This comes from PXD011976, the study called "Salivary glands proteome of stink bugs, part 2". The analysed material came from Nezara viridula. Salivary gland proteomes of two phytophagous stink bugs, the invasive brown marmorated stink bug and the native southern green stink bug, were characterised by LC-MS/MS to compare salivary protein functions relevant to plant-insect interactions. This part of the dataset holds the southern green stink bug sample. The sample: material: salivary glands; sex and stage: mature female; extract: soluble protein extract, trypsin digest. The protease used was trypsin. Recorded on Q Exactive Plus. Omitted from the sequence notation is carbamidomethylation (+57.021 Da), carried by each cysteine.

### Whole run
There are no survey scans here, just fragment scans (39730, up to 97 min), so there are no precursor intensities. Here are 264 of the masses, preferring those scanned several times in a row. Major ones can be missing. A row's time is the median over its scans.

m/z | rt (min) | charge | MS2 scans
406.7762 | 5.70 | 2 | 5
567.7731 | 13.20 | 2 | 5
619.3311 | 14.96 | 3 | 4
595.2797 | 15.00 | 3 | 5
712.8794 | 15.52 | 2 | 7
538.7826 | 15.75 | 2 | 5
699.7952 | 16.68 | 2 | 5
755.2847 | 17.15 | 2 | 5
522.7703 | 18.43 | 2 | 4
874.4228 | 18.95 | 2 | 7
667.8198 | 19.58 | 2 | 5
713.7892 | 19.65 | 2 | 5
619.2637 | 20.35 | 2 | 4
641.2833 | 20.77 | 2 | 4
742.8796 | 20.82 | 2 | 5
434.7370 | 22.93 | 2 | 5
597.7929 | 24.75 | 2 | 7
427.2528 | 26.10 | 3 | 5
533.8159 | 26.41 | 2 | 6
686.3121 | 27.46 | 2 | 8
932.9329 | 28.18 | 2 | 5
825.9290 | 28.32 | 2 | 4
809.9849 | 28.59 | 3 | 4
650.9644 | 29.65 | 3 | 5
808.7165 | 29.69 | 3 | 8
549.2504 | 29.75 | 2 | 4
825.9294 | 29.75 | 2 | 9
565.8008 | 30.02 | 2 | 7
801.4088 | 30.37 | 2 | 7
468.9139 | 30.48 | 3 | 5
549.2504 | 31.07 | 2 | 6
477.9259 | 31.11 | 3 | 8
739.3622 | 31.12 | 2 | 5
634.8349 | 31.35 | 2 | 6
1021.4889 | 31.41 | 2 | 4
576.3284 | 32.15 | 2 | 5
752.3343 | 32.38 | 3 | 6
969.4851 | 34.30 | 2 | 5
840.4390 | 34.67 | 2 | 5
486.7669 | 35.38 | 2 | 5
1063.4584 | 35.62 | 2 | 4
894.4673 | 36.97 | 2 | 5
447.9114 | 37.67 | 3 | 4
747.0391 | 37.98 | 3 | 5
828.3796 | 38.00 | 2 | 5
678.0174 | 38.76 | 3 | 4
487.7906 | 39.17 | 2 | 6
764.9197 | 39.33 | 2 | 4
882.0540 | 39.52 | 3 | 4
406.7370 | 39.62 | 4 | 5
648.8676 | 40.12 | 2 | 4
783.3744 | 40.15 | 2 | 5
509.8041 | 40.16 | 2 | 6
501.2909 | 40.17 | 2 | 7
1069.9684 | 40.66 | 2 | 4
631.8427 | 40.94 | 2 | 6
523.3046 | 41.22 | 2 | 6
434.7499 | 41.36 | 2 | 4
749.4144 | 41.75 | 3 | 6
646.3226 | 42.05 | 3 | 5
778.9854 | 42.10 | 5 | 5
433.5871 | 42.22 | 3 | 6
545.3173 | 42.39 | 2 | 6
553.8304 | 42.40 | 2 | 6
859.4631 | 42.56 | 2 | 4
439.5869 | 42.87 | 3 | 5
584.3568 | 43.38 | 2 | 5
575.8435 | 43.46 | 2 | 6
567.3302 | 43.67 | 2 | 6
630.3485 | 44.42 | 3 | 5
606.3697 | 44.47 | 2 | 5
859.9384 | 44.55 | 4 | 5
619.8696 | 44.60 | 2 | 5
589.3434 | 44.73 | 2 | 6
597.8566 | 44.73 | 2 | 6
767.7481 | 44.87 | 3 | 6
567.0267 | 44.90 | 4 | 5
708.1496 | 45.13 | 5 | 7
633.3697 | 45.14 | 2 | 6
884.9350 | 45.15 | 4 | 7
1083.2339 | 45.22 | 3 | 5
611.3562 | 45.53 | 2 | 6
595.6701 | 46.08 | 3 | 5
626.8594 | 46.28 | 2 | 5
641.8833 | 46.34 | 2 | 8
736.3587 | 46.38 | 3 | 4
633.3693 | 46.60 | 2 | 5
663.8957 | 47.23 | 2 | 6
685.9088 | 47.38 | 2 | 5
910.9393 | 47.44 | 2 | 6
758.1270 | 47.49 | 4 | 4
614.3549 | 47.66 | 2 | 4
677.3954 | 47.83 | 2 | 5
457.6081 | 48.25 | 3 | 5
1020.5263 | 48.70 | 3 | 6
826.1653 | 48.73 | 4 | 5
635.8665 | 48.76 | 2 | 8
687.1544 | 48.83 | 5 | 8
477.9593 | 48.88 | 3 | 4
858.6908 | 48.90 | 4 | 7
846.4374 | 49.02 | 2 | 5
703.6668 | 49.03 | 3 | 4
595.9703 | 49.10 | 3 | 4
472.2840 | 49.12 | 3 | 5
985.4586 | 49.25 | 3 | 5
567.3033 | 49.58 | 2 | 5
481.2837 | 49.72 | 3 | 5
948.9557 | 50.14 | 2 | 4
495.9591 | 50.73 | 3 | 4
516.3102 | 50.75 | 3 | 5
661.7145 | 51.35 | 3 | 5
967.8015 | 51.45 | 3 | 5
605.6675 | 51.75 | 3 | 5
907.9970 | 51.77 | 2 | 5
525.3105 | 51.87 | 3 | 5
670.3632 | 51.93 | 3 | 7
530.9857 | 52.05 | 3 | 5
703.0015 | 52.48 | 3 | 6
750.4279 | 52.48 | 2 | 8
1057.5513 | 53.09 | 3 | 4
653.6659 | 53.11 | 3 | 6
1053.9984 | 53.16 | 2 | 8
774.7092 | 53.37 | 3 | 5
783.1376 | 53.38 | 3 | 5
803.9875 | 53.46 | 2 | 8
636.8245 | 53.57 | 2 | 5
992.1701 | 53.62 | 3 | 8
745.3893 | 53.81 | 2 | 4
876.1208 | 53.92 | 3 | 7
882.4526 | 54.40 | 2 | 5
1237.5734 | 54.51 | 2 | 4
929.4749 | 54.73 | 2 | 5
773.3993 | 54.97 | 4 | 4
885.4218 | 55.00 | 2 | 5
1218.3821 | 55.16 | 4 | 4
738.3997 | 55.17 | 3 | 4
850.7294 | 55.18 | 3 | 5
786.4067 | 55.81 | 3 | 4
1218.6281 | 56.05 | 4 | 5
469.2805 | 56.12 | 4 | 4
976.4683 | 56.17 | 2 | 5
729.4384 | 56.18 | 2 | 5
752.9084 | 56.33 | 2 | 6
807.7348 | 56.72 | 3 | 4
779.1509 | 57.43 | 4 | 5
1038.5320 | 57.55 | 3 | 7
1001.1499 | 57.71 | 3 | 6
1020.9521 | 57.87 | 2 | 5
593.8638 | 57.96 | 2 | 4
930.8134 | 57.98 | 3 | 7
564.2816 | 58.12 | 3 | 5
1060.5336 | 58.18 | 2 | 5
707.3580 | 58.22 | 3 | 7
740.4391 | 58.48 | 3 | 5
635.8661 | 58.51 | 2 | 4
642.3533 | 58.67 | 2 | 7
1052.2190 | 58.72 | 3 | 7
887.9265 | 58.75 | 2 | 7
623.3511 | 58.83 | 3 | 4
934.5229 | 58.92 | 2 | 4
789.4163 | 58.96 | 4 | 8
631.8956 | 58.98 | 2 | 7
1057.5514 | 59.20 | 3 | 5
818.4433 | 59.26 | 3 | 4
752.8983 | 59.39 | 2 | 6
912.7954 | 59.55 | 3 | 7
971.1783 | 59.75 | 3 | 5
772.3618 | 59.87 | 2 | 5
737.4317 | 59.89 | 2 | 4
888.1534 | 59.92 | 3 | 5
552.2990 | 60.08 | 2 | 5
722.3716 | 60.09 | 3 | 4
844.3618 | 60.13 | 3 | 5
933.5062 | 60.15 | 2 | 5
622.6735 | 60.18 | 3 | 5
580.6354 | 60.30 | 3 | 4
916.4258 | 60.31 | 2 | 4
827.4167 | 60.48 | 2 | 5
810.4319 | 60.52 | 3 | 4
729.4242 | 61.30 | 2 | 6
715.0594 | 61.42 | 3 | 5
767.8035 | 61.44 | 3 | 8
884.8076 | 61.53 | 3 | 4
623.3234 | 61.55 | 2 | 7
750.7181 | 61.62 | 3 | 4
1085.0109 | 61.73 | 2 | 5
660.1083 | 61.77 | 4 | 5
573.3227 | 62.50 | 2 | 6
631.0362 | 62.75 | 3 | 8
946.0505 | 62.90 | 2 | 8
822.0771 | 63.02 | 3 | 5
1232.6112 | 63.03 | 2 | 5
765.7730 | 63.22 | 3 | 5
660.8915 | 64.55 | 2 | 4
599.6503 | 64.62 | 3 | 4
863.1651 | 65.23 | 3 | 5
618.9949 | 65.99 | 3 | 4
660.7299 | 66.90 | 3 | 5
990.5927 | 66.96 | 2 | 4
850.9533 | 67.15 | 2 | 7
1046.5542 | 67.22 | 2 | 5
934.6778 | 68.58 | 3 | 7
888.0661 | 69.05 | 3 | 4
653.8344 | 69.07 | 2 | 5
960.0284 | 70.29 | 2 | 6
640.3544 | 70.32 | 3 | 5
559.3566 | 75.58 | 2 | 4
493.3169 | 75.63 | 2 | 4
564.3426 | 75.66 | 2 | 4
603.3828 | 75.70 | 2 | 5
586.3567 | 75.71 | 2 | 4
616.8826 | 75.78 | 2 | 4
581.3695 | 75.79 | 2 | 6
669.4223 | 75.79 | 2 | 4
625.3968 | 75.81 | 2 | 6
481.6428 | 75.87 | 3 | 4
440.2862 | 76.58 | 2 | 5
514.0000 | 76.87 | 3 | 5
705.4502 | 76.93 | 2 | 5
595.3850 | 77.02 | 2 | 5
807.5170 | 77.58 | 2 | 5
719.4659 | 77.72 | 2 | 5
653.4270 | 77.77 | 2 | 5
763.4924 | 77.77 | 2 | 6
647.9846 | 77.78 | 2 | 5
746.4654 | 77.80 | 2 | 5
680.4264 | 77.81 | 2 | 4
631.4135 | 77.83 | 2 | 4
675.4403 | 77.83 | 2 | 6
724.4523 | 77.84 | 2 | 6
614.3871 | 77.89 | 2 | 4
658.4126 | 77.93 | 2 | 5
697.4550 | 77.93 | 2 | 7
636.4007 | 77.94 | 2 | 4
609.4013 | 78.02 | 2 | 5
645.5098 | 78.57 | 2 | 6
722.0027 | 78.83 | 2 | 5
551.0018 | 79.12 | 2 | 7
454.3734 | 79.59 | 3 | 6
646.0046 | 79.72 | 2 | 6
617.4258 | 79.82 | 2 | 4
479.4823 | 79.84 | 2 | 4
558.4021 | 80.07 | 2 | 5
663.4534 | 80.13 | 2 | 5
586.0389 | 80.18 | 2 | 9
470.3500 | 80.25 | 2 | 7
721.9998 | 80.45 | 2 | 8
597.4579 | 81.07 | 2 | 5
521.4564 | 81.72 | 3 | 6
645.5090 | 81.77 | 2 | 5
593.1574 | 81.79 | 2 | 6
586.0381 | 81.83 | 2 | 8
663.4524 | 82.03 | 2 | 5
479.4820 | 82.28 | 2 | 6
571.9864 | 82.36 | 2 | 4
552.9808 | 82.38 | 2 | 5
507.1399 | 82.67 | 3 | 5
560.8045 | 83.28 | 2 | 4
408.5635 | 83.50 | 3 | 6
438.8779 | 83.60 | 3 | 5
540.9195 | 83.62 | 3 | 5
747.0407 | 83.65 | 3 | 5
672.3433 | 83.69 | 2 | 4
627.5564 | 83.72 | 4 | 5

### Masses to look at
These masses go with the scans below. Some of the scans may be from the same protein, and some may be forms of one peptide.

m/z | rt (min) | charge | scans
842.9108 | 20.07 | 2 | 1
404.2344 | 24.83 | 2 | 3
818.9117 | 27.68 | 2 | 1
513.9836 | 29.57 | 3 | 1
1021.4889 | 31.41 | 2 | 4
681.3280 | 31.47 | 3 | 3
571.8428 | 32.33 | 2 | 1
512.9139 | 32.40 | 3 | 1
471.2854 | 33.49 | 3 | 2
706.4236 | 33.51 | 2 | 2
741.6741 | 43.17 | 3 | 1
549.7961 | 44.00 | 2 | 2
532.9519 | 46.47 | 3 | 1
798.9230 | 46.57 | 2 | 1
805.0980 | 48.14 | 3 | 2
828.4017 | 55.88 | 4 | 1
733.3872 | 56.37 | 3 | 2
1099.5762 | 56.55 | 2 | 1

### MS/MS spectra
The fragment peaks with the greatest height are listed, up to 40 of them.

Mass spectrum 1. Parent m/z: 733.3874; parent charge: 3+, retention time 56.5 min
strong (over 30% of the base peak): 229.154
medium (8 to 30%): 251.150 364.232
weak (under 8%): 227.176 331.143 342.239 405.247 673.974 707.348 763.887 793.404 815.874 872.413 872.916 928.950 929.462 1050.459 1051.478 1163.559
Likeliest peptide: IHIPPPLCNQNELCGILPL, good
Source protein: Thiamin pyrophosphokinase thiamin-binding domain-containing protein (NEZAVI_LOCUS10372, A0A9P0HGG9)
Matched peaks: y2 229.154 | b3 364.232 | b2 251.150 | y3 342.239 | b15++ 13C 872.916 | b15++ 872.413 | b12++ 707.348 | b13++ 763.887 | internal IPPP 405.247 | b16++ 928.950 | internal LCG 331.143 | internal IL 227.176

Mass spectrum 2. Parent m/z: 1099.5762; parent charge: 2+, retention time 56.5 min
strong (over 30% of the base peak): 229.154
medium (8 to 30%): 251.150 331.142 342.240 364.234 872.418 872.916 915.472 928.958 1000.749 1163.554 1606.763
The same neutral mass as scan 1, in a different charge state and at about the same time. The peaks in common include that scan's b2, b3, b15++, b16++, y2 and y3.
Likeliest peptide: IHIPPPLCNQNELCGILPL, good
Source protein: Thiamin pyrophosphokinase thiamin-binding domain-containing protein (NEZAVI_LOCUS10372, A0A9P0HGG9)
Matched peaks: y2 229.154 | b16++ 928.958 | b2 251.150 | internal LCG 331.142 | b15++ 872.418 | b3 364.234 | y3 342.240

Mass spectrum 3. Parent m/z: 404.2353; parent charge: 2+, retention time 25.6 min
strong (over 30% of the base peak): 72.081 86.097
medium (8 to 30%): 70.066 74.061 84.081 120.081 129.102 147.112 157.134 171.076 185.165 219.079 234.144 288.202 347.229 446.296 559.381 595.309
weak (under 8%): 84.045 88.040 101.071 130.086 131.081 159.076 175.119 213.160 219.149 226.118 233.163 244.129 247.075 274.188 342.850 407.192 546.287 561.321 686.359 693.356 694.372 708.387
Likeliest peptide: VFDVISK, firm
Source protein: Replication protein A C-terminal domain-containing protein (NEZAVI_LOCUS7384, A0A9P0H8L8)
Matched peaks: immonium L/I 86.097 | immonium V 72.081 | internal VI-CO 185.165 | y1-H2O 129.102 | immonium F 120.081 | y2 234.144 | y1 147.112 | immonium K-NH3 84.081 | y4 446.296 | y3 347.229 | internal VI 213.160 | a2 219.149 | y1-NH3 130.086 | immonium D 88.040 | y5 561.321 | y6 708.387

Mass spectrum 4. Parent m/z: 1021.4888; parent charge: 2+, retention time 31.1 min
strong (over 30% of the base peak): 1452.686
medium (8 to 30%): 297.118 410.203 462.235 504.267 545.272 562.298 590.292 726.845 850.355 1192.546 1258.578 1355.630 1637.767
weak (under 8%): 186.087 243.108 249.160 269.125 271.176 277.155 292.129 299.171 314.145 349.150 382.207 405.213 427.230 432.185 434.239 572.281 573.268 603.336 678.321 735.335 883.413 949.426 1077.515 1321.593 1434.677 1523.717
Likeliest peptide: LYQGGAPPPGGAEEDVKDEL, good
Source protein: Endoplasmic reticulum chaperone BIP (NEZAVI_LOCUS11032, A0A9P0HHD9)
Matched peaks: y14 1452.686 | y14++ 726.845 | y13 1355.630 | y12 1258.578 | b6 590.292 | a6 562.298 | y4 504.267 | b4 462.235 | y17 1637.767 | a2 249.160 | internal QGGA 314.145 | internal YQ 292.129 | b2 277.155 | b6-NH3 573.268 | b3 405.213 | y14-H2O 1434.677 | internal QG 186.087 | y5 603.336 | a4 434.239 | b6-H2O 572.281 | y18++ 883.413 | internal QGG 243.108 | y15 1523.717 | internal YQG 349.150 | y13++ 678.321

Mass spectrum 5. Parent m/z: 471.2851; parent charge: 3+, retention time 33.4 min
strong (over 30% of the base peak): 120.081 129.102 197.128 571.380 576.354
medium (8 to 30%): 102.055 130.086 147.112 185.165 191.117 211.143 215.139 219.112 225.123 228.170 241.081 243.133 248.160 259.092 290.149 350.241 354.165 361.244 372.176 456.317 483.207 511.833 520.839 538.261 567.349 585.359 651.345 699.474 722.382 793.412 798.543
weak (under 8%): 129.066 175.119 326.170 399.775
Likeliest peptide: ELEEIVKPIITK, firm
Source protein: Endoplasmic reticulum chaperone BIP (NEZAVI_LOCUS11032, A0A9P0HHD9)
Matched peaks: y1-H2O 129.102 | y5 571.380 | y10-H2O++ 576.354 | a1 102.055 | y10++ 585.359 | a2 215.139 | internal EE 259.092 | b2-H2O 225.123 | y2 248.160 | y6 699.474 | y9++ 520.839 | y9-H2O++ 511.833 | y8++ 456.317 | b3-H2O 354.165 | y1 147.112 | y7 798.543 | internal EE-H2O 241.081 | y6++ 350.241 | b4-H2O 483.207 | y3 361.244 | b3 372.176 | internal VK 228.170 | y1-NH3 130.086 | b2 243.133 | internal PI 211.143 | y7++ 399.775
Apparently also in the isolation window: FAALTFDR (2+), giving y1 175.119 | b2 219.112 | b3 290.149 | y4 538.261 | b6 651.345 | y6 722.382

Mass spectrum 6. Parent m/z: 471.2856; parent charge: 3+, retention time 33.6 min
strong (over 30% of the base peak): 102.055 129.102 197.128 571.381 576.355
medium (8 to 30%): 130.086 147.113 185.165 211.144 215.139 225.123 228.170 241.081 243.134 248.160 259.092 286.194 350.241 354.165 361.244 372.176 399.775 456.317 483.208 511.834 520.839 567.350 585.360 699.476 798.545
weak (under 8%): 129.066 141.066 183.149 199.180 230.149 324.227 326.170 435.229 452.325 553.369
The same precursor as scan 5 and at about the same time. Shared peaks include scan 5's y5, y6, y6++, y7, y7++, y8++, y9++ and y10++.
Likeliest peptide: ELEEIVKPIITK, firm
Source protein: Endoplasmic reticulum chaperone BIP (NEZAVI_LOCUS11032, A0A9P0HHD9)
Matched peaks: y1-H2O 129.102 | y5 571.381 | y10-H2O++ 576.355 | a1 102.055 | y10++ 585.360 | a2 215.139 | internal EE 259.092 | b2-H2O 225.123 | y2 248.160 | y6 699.476 | y9++ 520.839 | y9-H2O++ 511.834 | y8++ 456.317 | b3-H2O 354.165 | y1 147.113 | y6++ 350.241 | y7 798.545 | internal EE-H2O 241.081 | y3 361.244 | b4-H2O 483.208 | y5++ 286.194 | y1-NH3 130.086 | internal VK 228.170 | b2 243.134 | b3 372.176 | y7++ 399.775 | internal PI 211.144 | y5-H2O 553.369 | internal KPII 452.325 | y2-H2O 230.149 | internal PI-CO 183.149 | internal PII 324.227

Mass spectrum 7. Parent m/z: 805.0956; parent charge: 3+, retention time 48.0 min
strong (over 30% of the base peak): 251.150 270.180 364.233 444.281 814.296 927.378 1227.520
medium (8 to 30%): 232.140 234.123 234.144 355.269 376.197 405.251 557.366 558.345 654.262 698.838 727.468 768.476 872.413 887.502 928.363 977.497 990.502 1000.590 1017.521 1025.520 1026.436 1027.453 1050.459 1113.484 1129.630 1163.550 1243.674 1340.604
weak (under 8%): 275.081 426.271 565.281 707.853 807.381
Against scan 1, this peptide measures about 215.12 Da heavier. The peaks in common include that scan's b2, b3 and b15++. Moved by the same mass: that scan's y2 to 444.281 (y4 here), y3 to 557.366 (y5 here).
Likeliest peptide: IHIPPPLCNQNELCGILPLSK, firm
Source protein: Thiamin pyrophosphokinase thiamin-binding domain-containing protein (NEZAVI_LOCUS10372, A0A9P0HGG9)
Matched peaks: y4 444.281 | b3 364.233 | b2 251.150 | y5-H2O++ 270.180 | y8 887.502 | y5 557.366 | internal IPPP 405.251 | y2 234.144 | y7 727.468 | y9 1000.590 | b5 558.345 | y11 1243.674 | y18++ 1025.520 | y10 1129.630 | b15++ 872.413 | b12-NH3++ 698.838 | b7 768.476 | y4-H2O 426.271 | internal PPPLC 565.281 | internal CN 275.081

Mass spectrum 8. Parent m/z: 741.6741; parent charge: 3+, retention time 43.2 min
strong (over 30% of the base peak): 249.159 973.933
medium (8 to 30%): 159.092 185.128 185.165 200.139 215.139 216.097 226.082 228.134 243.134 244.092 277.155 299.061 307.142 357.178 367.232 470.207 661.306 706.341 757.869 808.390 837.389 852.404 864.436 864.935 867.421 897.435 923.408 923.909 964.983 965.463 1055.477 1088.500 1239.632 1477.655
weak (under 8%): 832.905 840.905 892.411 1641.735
Likeliest peptide: YITGDFDSIRPEIMDYCK, good
Source protein: Thiamin pyrophosphokinase thiamin-binding domain-containing protein (NEZAVI_LOCUS10372, A0A9P0HGG9)
Matched peaks: y16++ 973.933 | a2 249.159 | y15++ 13C 923.909 | y15++ 923.408 | y3 470.207 | b2 277.155 | y13++ 837.389 | y2 307.142 | internal IT 215.139 | internal EI 243.134 | y11++ 706.341

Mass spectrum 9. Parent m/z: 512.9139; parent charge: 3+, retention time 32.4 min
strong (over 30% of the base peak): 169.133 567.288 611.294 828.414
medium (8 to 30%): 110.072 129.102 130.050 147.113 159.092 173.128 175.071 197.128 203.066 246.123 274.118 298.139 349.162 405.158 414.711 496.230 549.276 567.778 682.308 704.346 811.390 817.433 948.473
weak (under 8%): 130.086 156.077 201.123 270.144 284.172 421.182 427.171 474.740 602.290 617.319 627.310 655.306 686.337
Likeliest peptide: DSISWMLHPGEHK, firm
Source protein: Thiamin pyrophosphokinase thiamin-binding domain-containing protein (NEZAVI_LOCUS10372, A0A9P0HGG9)
Matched peaks: y5 567.288 | y10++ 611.294 | a2 175.071 | immonium H 110.072 | b2 203.066 | internal SWM 405.158 | y1 147.113 | y6 704.346 | y8 948.473 | b3-H2O 298.139 | y7 817.433 | y5-H2O 549.276 | y1-H2O 129.102 | y9++ 567.778 | immonium W 159.092 | y2 284.172 | y8++ 474.740 | y1-NH3 130.086 | internal HPGE 421.182 | y10-H2O++ 602.290 | y6-H2O 686.337

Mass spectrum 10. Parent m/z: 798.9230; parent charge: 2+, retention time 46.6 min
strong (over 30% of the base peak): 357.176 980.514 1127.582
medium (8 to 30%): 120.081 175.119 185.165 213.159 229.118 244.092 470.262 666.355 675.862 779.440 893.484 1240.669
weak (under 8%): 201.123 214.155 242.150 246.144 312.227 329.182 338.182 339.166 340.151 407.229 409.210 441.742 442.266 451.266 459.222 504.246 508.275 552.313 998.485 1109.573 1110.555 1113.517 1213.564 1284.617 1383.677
Likeliest peptide: LDQIFSNLNTLYR, firm
Source protein: Thiamin pyrophosphokinase thiamin-binding domain-containing protein (NEZAVI_LOCUS10372, A0A9P0HGG9)
Matched peaks: y9 1127.582 | b3 357.176 | y8 980.514 | y10 1240.669 | y7 893.484 | y5 666.355 | b2 229.118 | internal DQ 244.092 | immonium F 120.081 | b4 470.262 | y1 175.119 | y6 779.440 | y11-H2O++ 675.862 | y2 338.182 | y9-NH3 1110.555 | internal QI-CO 214.155 | a4 442.266 | y4 552.313 | a3 329.182 | internal QI 242.150 | y3 451.266 | internal DQIF 504.246 | y9-H2O 1109.573 | a2 201.123 | b3-NH3 340.151 | b3-H2O 339.166
Apparently also in the isolation window: VLVATNFDEVVFDK (2+), giving b2 213.159 | b3 312.227 | y3 409.210 | y4 508.275 | y8 998.485 | y10 1213.564 | y12 1383.677

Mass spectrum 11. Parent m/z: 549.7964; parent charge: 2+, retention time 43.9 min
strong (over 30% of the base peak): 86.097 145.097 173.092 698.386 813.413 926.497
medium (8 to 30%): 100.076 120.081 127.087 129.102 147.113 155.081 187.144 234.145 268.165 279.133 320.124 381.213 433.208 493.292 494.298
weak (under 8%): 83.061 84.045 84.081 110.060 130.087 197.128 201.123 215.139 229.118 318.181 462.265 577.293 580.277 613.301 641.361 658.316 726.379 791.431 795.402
Likeliest peptide: ATLDGFLFSK, firm
Source protein: Thiamin pyrophosphokinase thiamin-binding domain-containing protein (NEZAVI_LOCUS10372, A0A9P0HGG9)
Matched peaks: immonium L/I 86.097 | y7 813.413 | a2 145.097 | b2 173.092 | y6 698.386 | y8 926.497 | y3 381.213 | internal TL-CO 187.144 | y2 234.145 | b3-H2O 268.165 | y1 147.113 | y4 494.298 | immonium F 120.081 | y1-H2O 129.102 | b2-H2O 155.081 | internal DGF 320.124 | internal LDGF 433.208 | internal GFL 318.181 | internal LD 229.118 | internal LD-CO 201.123 | immonium K-NH3 84.081 | internal TL 215.139 | internal TL-H2O 197.128 | y7-H2O 795.402 | y1-NH3 130.087 | y5 641.361

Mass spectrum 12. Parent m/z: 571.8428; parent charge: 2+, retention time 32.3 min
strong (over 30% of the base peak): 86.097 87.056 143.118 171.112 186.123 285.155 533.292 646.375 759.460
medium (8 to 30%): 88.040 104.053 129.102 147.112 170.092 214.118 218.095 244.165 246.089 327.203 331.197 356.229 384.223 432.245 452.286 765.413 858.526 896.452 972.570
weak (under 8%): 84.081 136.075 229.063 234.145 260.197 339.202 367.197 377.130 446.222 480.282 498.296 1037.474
Likeliest peptide: GLNVLITTSPK, firm
Source protein: Thiamin pyrophosphokinase thiamin-binding domain-containing protein (NEZAVI_LOCUS10372, A0A9P0HGG9)
Matched peaks: y7 759.460 | y6 646.375 | a2 143.118 | b3 285.155 | immonium L/I 86.097 | immonium N 87.056 | y5 533.292 | b2 171.112 | internal NV-CO 186.123 | y2 244.165 | y9 972.570 | b4 384.223 | a4 356.229 | y8 858.526 | y3 331.197 | internal NV 214.118 | y1-H2O 129.102 | y1 147.112 | y4 432.245 | internal LNV 327.203 | b4-NH3 367.197 | b5-NH3 480.282 | immonium K-NH3 84.081

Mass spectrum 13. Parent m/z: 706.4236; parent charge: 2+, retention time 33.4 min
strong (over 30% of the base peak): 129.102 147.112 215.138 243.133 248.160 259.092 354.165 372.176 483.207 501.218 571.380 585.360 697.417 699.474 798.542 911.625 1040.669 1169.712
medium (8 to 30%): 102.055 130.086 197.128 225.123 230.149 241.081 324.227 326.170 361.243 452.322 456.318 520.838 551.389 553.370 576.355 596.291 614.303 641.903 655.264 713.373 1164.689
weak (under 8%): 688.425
Same neutral mass as scan 5, in a different charge state and at about the same time. Shared peaks include scan 5's y2, y3, y5, y6, y7, y8++, y9++ and y10++.
Likeliest peptide: ELEEIVKPIITK, firm
Source protein: Endoplasmic reticulum chaperone BIP (NEZAVI_LOCUS11032, A0A9P0HHD9)
Matched peaks: parent-H2O++ 697.417 | a2 215.138 | y7 798.542 | y5 571.380 | y2 248.160 | y6 699.474 | y10++ 585.360 | b2 243.133 | y8 911.625 | b4 501.218 | b3 372.176 | y1 147.112 | internal EE 259.092 | y10 1169.712 | y9 1040.669 | b3-H2O 354.165 | y1-H2O 129.102 | b4-H2O 483.207 | b2-H2O 225.123 | y9++ 520.838 | a1 102.055 | b5 614.303 | y1-NH3 130.086 | y3 361.243 | internal KPII 452.322 | y11++ 641.903 | y10-H2O++ 576.355 | b5-H2O 596.291 | y5-H2O 553.370 | y2-H2O 230.149 | b6 713.373 | internal EE-H2O 241.081 | y8++ 456.318 | b10 1164.689 | internal PII 324.227

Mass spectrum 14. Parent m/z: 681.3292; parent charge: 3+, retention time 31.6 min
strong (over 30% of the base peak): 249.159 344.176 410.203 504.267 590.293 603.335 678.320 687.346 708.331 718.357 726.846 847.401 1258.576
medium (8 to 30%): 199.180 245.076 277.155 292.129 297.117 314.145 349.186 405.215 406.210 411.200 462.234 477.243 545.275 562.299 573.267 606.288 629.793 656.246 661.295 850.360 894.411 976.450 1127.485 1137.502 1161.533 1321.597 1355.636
The same neutral mass as scan 4, in a different charge state and at about the same time. Shared peaks include scan 4's b4, b6, y4, y5, y12, y13, y13++ and y14++.
Likeliest peptide: LYQGGAPPPGGAEEDVKDEL, firm
Source protein: Endoplasmic reticulum chaperone BIP (NEZAVI_LOCUS11032, A0A9P0HHD9)
Matched peaks: b6 590.293 | y14++ 726.846 | y12 1258.576 | y4 504.267 | a2 249.159 | y13++ 678.320 | b7 687.346 | y6 718.357 | y5 603.335 | y7 847.401 | y11 1161.533 | a6 562.299 | internal PPPGG 406.210 | internal PPPG 349.186 | y8 976.450 | internal PPPGGA 477.243 | b6-NH3 573.267 | y12++ 629.793 | b2 277.155 | internal ED 245.076 | b4 462.234 | y13 1355.636 | internal QGGA 314.145 | b3 405.215 | internal YQ 292.129

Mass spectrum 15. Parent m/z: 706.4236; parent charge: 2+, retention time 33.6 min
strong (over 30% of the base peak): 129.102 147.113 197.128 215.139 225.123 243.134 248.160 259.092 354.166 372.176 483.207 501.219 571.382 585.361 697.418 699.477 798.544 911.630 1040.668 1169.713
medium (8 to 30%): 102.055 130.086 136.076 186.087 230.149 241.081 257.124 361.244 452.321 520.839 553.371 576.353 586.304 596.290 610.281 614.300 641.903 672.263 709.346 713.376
The same precursor as scan 13 and at about the same time. Shared peaks include scan 13's y6, y7, y8, y9, y9++, y10, y10++ and y11++.
Likeliest peptide: ELEEIVKPIITK, firm
Source protein: Endoplasmic reticulum chaperone BIP (NEZAVI_LOCUS11032, A0A9P0HHD9)
Matched peaks: parent-H2O++ 697.418 | y7 798.544 | a2 215.139 | y5 571.382 | y2 248.160 | y6 699.477 | y1 147.113 | y8 911.630 | b4 501.219 | y10++ 585.361 | b3 372.176 | internal EE 259.092 | b2 243.134 | y1-H2O 129.102 | y9 1040.668 | y10 1169.713 | b3-H2O 354.166 | b2-H2O 225.123 | b4-H2O 483.207 | a1 102.055 | y9++ 520.839 | y11++ 641.903 | y10-H2O++ 576.353 | b5 614.300 | internal KPII 452.321 | y3 361.244 | y1-NH3 130.086 | y2-H2O 230.149 | y5-H2O 553.371 | b5-H2O 596.290 | b6 713.376 | internal EE-H2O 241.081

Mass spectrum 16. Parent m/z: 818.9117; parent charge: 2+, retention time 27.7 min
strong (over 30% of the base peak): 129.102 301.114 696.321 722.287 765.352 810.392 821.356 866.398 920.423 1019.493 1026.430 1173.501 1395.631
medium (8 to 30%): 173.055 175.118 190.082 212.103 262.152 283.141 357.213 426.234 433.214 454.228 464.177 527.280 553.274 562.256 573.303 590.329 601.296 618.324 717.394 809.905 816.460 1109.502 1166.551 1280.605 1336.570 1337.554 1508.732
Likeliest peptide: KLDNFVVVCENSGR, firm
Source protein: Thiamin pyrophosphokinase thiamin-binding domain-containing protein (NEZAVI_LOCUS10372, A0A9P0HGG9)
Matched peaks: y8 920.423 | y7 821.356 | y9 1019.493 | y6 722.287 | y12 1395.631 | parent-NH3++ 810.392 | b6 717.394 | y10 1166.551 | y11 1280.605 | b3 357.213 | b7 816.460 | b4-NH3 454.228 | b5-NH3 601.296 | y4 433.214 | parent-H2O++ 809.905 | y1 175.118 | y5 562.256 | b5 618.324 | a5 590.329

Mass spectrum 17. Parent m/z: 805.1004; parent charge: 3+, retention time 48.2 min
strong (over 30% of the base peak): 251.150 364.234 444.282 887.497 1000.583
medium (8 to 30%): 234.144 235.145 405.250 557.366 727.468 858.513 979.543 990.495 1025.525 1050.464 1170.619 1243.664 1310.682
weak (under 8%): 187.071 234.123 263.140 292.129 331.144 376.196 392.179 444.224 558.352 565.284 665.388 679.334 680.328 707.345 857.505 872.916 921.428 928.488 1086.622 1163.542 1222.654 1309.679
Same precursor as scan 7 and at about the same time. Shared peaks include that scan's y2, y4, y5, y7, y8, y9, y11 and y18++.
Likeliest peptide: IHIPPPLCNQNELCGILPLSK, good
Source protein: Thiamin pyrophosphokinase thiamin-binding domain-containing protein (NEZAVI_LOCUS10372, A0A9P0HGG9)
Matched peaks: y4 444.282 | b2 251.150 | b3 364.234 | y8 887.497 | y9 1000.583 | y7 727.468 | y2 234.144 | y5 557.366 | internal IPPP 405.250 | b10 1170.619 | y18++ 1025.525 | y11 1243.664 | internal LCG 331.144 | b12++ 707.345 | internal LCGI 444.224

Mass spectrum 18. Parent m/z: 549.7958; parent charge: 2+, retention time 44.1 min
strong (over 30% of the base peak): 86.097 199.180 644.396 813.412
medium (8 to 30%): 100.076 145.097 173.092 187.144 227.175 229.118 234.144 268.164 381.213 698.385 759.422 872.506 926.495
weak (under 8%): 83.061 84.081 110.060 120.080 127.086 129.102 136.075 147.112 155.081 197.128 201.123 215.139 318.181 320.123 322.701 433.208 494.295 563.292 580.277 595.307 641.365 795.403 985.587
The same precursor as scan 11 and at about the same time. The peaks in common include scan 11's y1, y2, y3, y4, y5, y6, y7 and y8.
Likeliest peptide: ATLDGFLFSK, firm
Source protein: Thiamin pyrophosphokinase thiamin-binding domain-containing protein (NEZAVI_LOCUS10372, A0A9P0HGG9)
Matched peaks: immonium L/I 86.097 | y7 813.412 | a2 145.097 | y8 926.495 | b2 173.092 | y6 698.385 | y3 381.213 | internal TL-CO 187.144 | y2 234.144 | b3-H2O 268.164 | internal LD 229.118 | y1 147.112 | y4 494.295 | internal LDGF 433.208 | internal DGF 320.123 | b2-H2O 155.081 | internal LD-CO 201.123 | y1-H2O 129.102 | internal TL 215.139 | immonium F 120.080 | internal GFL 318.181 | internal TL-H2O 197.128 | immonium K-NH3 84.081 | y7-H2O 795.403 | y5 641.365
Apparently also in the isolation window: LLIDPTSVLK (2+), giving b2 227.175 | y6 644.396 | y7 759.422 | y8 872.506 | y9 985.587

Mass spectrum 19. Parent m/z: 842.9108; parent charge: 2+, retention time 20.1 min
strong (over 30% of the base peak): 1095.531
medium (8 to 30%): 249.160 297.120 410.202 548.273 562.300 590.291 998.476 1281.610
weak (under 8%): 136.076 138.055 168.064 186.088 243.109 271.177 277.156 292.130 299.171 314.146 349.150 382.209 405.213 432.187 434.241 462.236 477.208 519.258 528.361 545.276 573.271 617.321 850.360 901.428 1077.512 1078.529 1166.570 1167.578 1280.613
Compared with scan 4, the neutral mass is about 357.16 Da lighter. Recurring here: scan 4's b2, b3, b4 and b6. Moved by the same mass, divided by the ion's charge: scan 4's y12 to 901.428 (y9 here), y13 to 998.476 (y10 here), y14 to 1095.531 (y11 here), y14++ to 548.273 (y11++ here), y15 to 1166.570 (y12 here).
Likeliest peptide: LYQGGAPPPGGAEEDVK, good
Source protein: Endoplasmic reticulum chaperone BIP (NEZAVI_LOCUS11032, A0A9P0HHD9)
Matched peaks: y11 1095.531 | y11++ 548.273 | y10 998.476 | a6 562.300 | b6 590.291 | a2 249.160 | y14 13C 1281.610 | y9 901.428 | y14 1280.613 | immonium Y 136.076 | internal QGGA 314.146 | b6-NH3 573.271 | b2 277.156 | y11-H2O 1077.512 | internal YQ 292.130 | a4 434.241 | b4 462.236 | y12 13C 1167.578 | y12 1166.570 | internal QG 186.088 | internal YQG 349.150 | b5 519.258 | internal QGG 243.109 | b3 405.213

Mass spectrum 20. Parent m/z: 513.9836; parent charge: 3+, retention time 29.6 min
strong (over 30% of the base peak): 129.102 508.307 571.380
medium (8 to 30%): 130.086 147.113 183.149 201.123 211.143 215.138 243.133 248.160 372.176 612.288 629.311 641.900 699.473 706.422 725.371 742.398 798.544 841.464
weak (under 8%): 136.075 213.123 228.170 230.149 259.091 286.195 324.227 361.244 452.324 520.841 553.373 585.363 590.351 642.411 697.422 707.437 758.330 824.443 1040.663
Against scan 6, the neutral mass is about 128.09 Da heavier. The peaks in common include scan 6's y2, y3, y5, y5++, y6, y7, y9++ and y10++.
Likeliest peptide: KELEEIVKPIITK, firm
Source protein: Endoplasmic reticulum chaperone BIP (NEZAVI_LOCUS11032, A0A9P0HHD9)
Matched peaks: y1-H2O 129.102 | y5 571.380 | parent-NH3+++ 508.307 | y1 147.113 | y2 248.160 | y12++ 706.422 | y1-NH3 130.086 | b7 841.464 | y6 699.473 | y11++ 641.900 | y7 798.544 | b6 742.398 | internal PI-CO 183.149 | internal PI 211.143 | b5-NH3 612.288 | internal IT 215.138 | b5 629.311 | b6-NH3 725.371 | internal ELE 372.176 | internal EL 243.133 | y3 361.244 | internal PII 324.227 | b12++ 697.422 | a2 230.149 | internal KPII 452.324 | y5++ 286.195 | b10++ 590.351 | y10++ 585.363 | y5-H2O 553.373 | internal EE 259.091 | y9 1040.663 | internal VK 228.170 | b7-NH3 824.443 | y9++ 520.841

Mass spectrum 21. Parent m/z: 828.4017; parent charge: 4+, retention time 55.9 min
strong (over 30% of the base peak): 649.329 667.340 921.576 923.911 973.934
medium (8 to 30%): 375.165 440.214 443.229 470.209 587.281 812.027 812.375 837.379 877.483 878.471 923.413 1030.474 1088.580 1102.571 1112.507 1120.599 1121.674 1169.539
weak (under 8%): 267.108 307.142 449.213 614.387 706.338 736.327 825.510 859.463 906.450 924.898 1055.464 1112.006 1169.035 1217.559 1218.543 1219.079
Against scan 8, the neutral mass is about 1087.58 Da heavier. The peaks in common include scan 8's y2, y3, y11++, y13++, y15++ and y16++.
Likeliest peptide: EHSLSLPLPNYITGDFDSIRPEIMDYCK, good
Source protein: Thiamin pyrophosphokinase thiamin-binding domain-containing protein (NEZAVI_LOCUS10372, A0A9P0HGG9)
Matched peaks: y16++ 973.934 | b6 667.340 | b6-H2O 649.329 | y17++ 1030.474 | b8 877.483 | y20+++ 812.027 | internal PNY 375.165 | y15++ 923.413 | b10 1088.580 | y18++ 13C 1112.507 | y13++ 837.379 | y3 470.209 | y19++ 13C 1169.539 | y2 307.142 | y18++ 1112.006 | y19++ 1169.035 | b2 267.108 | y20++ 1217.559 | y8 1055.464 | b8-H2O 859.463 | y11++ 706.338 | b4-H2O 449.213

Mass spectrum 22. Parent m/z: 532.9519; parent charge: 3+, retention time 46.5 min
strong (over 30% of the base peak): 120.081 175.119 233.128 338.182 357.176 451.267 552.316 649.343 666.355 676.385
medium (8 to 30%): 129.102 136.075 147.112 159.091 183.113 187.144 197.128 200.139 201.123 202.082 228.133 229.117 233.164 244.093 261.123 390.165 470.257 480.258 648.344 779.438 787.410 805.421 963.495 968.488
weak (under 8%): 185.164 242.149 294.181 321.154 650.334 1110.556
The same neutral mass as scan 10, at another charge and at about the same time. Recurring here: that scan's b3, b4, y1, y2, y3, y4, y5 and y6.
Likeliest peptide: LDQIFSNLNTLYR, firm
Source protein: Thiamin pyrophosphokinase thiamin-binding domain-containing protein (NEZAVI_LOCUS10372, A0A9P0HGG9)
Matched peaks: immonium F 120.081 | y5 666.355 | y4 552.316 | b3 357.176 | y2 338.182 | y1 175.119 | y3 451.267 | internal DQ 244.093 | y5-H2O 648.344 | immonium Y 136.075 | b2 229.117 | a2 201.123 | internal NL 228.133 | y6 779.438 | internal SN 202.082 | y8-NH3 963.495 | b4 470.257 | internal NL-CO 200.139 | y9-NH3 1110.556 | internal QI 242.149 | y2-NH3 321.154

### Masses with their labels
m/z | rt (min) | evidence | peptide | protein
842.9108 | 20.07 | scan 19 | LYQGGAPPPGGAEEDVK | Endoplasmic reticulum chaperone BIP (A0A9P0HHD9)
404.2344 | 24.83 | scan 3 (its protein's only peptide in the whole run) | VFDVISK | Replication protein A C-terminal domain-containing protein (A0A9P0H8L8) (rests on one peptide)
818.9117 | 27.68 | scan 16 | KLDNFVVVCENSGR | Thiamin pyrophosphokinase thiamin-binding domain-containing protein (A0A9P0HGG9)
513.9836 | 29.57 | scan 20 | KELEEIVKPIITK | Endoplasmic reticulum chaperone BIP (A0A9P0HHD9)
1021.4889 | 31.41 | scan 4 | LYQGGAPPPGGAEEDVKDEL | Endoplasmic reticulum chaperone BIP (A0A9P0HHD9)
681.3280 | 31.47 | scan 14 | LYQGGAPPPGGAEEDVKDEL | Endoplasmic reticulum chaperone BIP (A0A9P0HHD9)
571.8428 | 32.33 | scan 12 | GLNVLITTSPK | Thiamin pyrophosphokinase thiamin-binding domain-containing protein (A0A9P0HGG9)
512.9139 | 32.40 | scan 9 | DSISWMLHPGEHK | Thiamin pyrophosphokinase thiamin-binding domain-containing protein (A0A9P0HGG9)
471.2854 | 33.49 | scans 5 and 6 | ELEEIVKPIITK | Endoplasmic reticulum chaperone BIP (A0A9P0HHD9)
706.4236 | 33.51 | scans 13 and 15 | ELEEIVKPIITK | Endoplasmic reticulum chaperone BIP (A0A9P0HHD9)
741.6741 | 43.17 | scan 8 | YITGDFDSIRPEIMDYCK | Thiamin pyrophosphokinase thiamin-binding domain-containing protein (A0A9P0HGG9)
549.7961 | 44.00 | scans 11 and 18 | ATLDGFLFSK | Thiamin pyrophosphokinase thiamin-binding domain-containing protein (A0A9P0HGG9)
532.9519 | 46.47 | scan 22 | LDQIFSNLNTLYR | Thiamin pyrophosphokinase thiamin-binding domain-containing protein (A0A9P0HGG9)
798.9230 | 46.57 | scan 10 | LDQIFSNLNTLYR | Thiamin pyrophosphokinase thiamin-binding domain-containing protein (A0A9P0HGG9)
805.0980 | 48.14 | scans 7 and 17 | IHIPPPLCNQNELCGILPLSK | Thiamin pyrophosphokinase thiamin-binding domain-containing protein (A0A9P0HGG9)
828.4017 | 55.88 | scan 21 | EHSLSLPLPNYITGDFDSIRPEIMDYCK | Thiamin pyrophosphokinase thiamin-binding domain-containing protein (A0A9P0HGG9)
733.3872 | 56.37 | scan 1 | IHIPPPLCNQNELCGILPL | Thiamin pyrophosphokinase thiamin-binding domain-containing protein (A0A9P0HGG9)
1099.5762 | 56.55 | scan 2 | IHIPPPLCNQNELCGILPL | Thiamin pyrophosphokinase thiamin-binding domain-containing protein (A0A9P0HGG9)

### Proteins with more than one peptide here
- Scans 1, 2, 7, 8, 9, 10, 11, 12, 16, 17, 18, 21 and 22: 9 peptides of Thiamin pyrophosphokinase thiamin-binding domain-containing protein (NEZAVI_LOCUS10372, A0A9P0HGG9). These scans cover residues 138-165 and 186-267 of its 319 residues.
- Scans 4, 5, 6, 13, 14, 15, 19 and 20: 4 peptides of Endoplasmic reticulum chaperone BIP (NEZAVI_LOCUS11032, A0A9P0HHD9). These scans cover residues 619-651 of its 651 residues.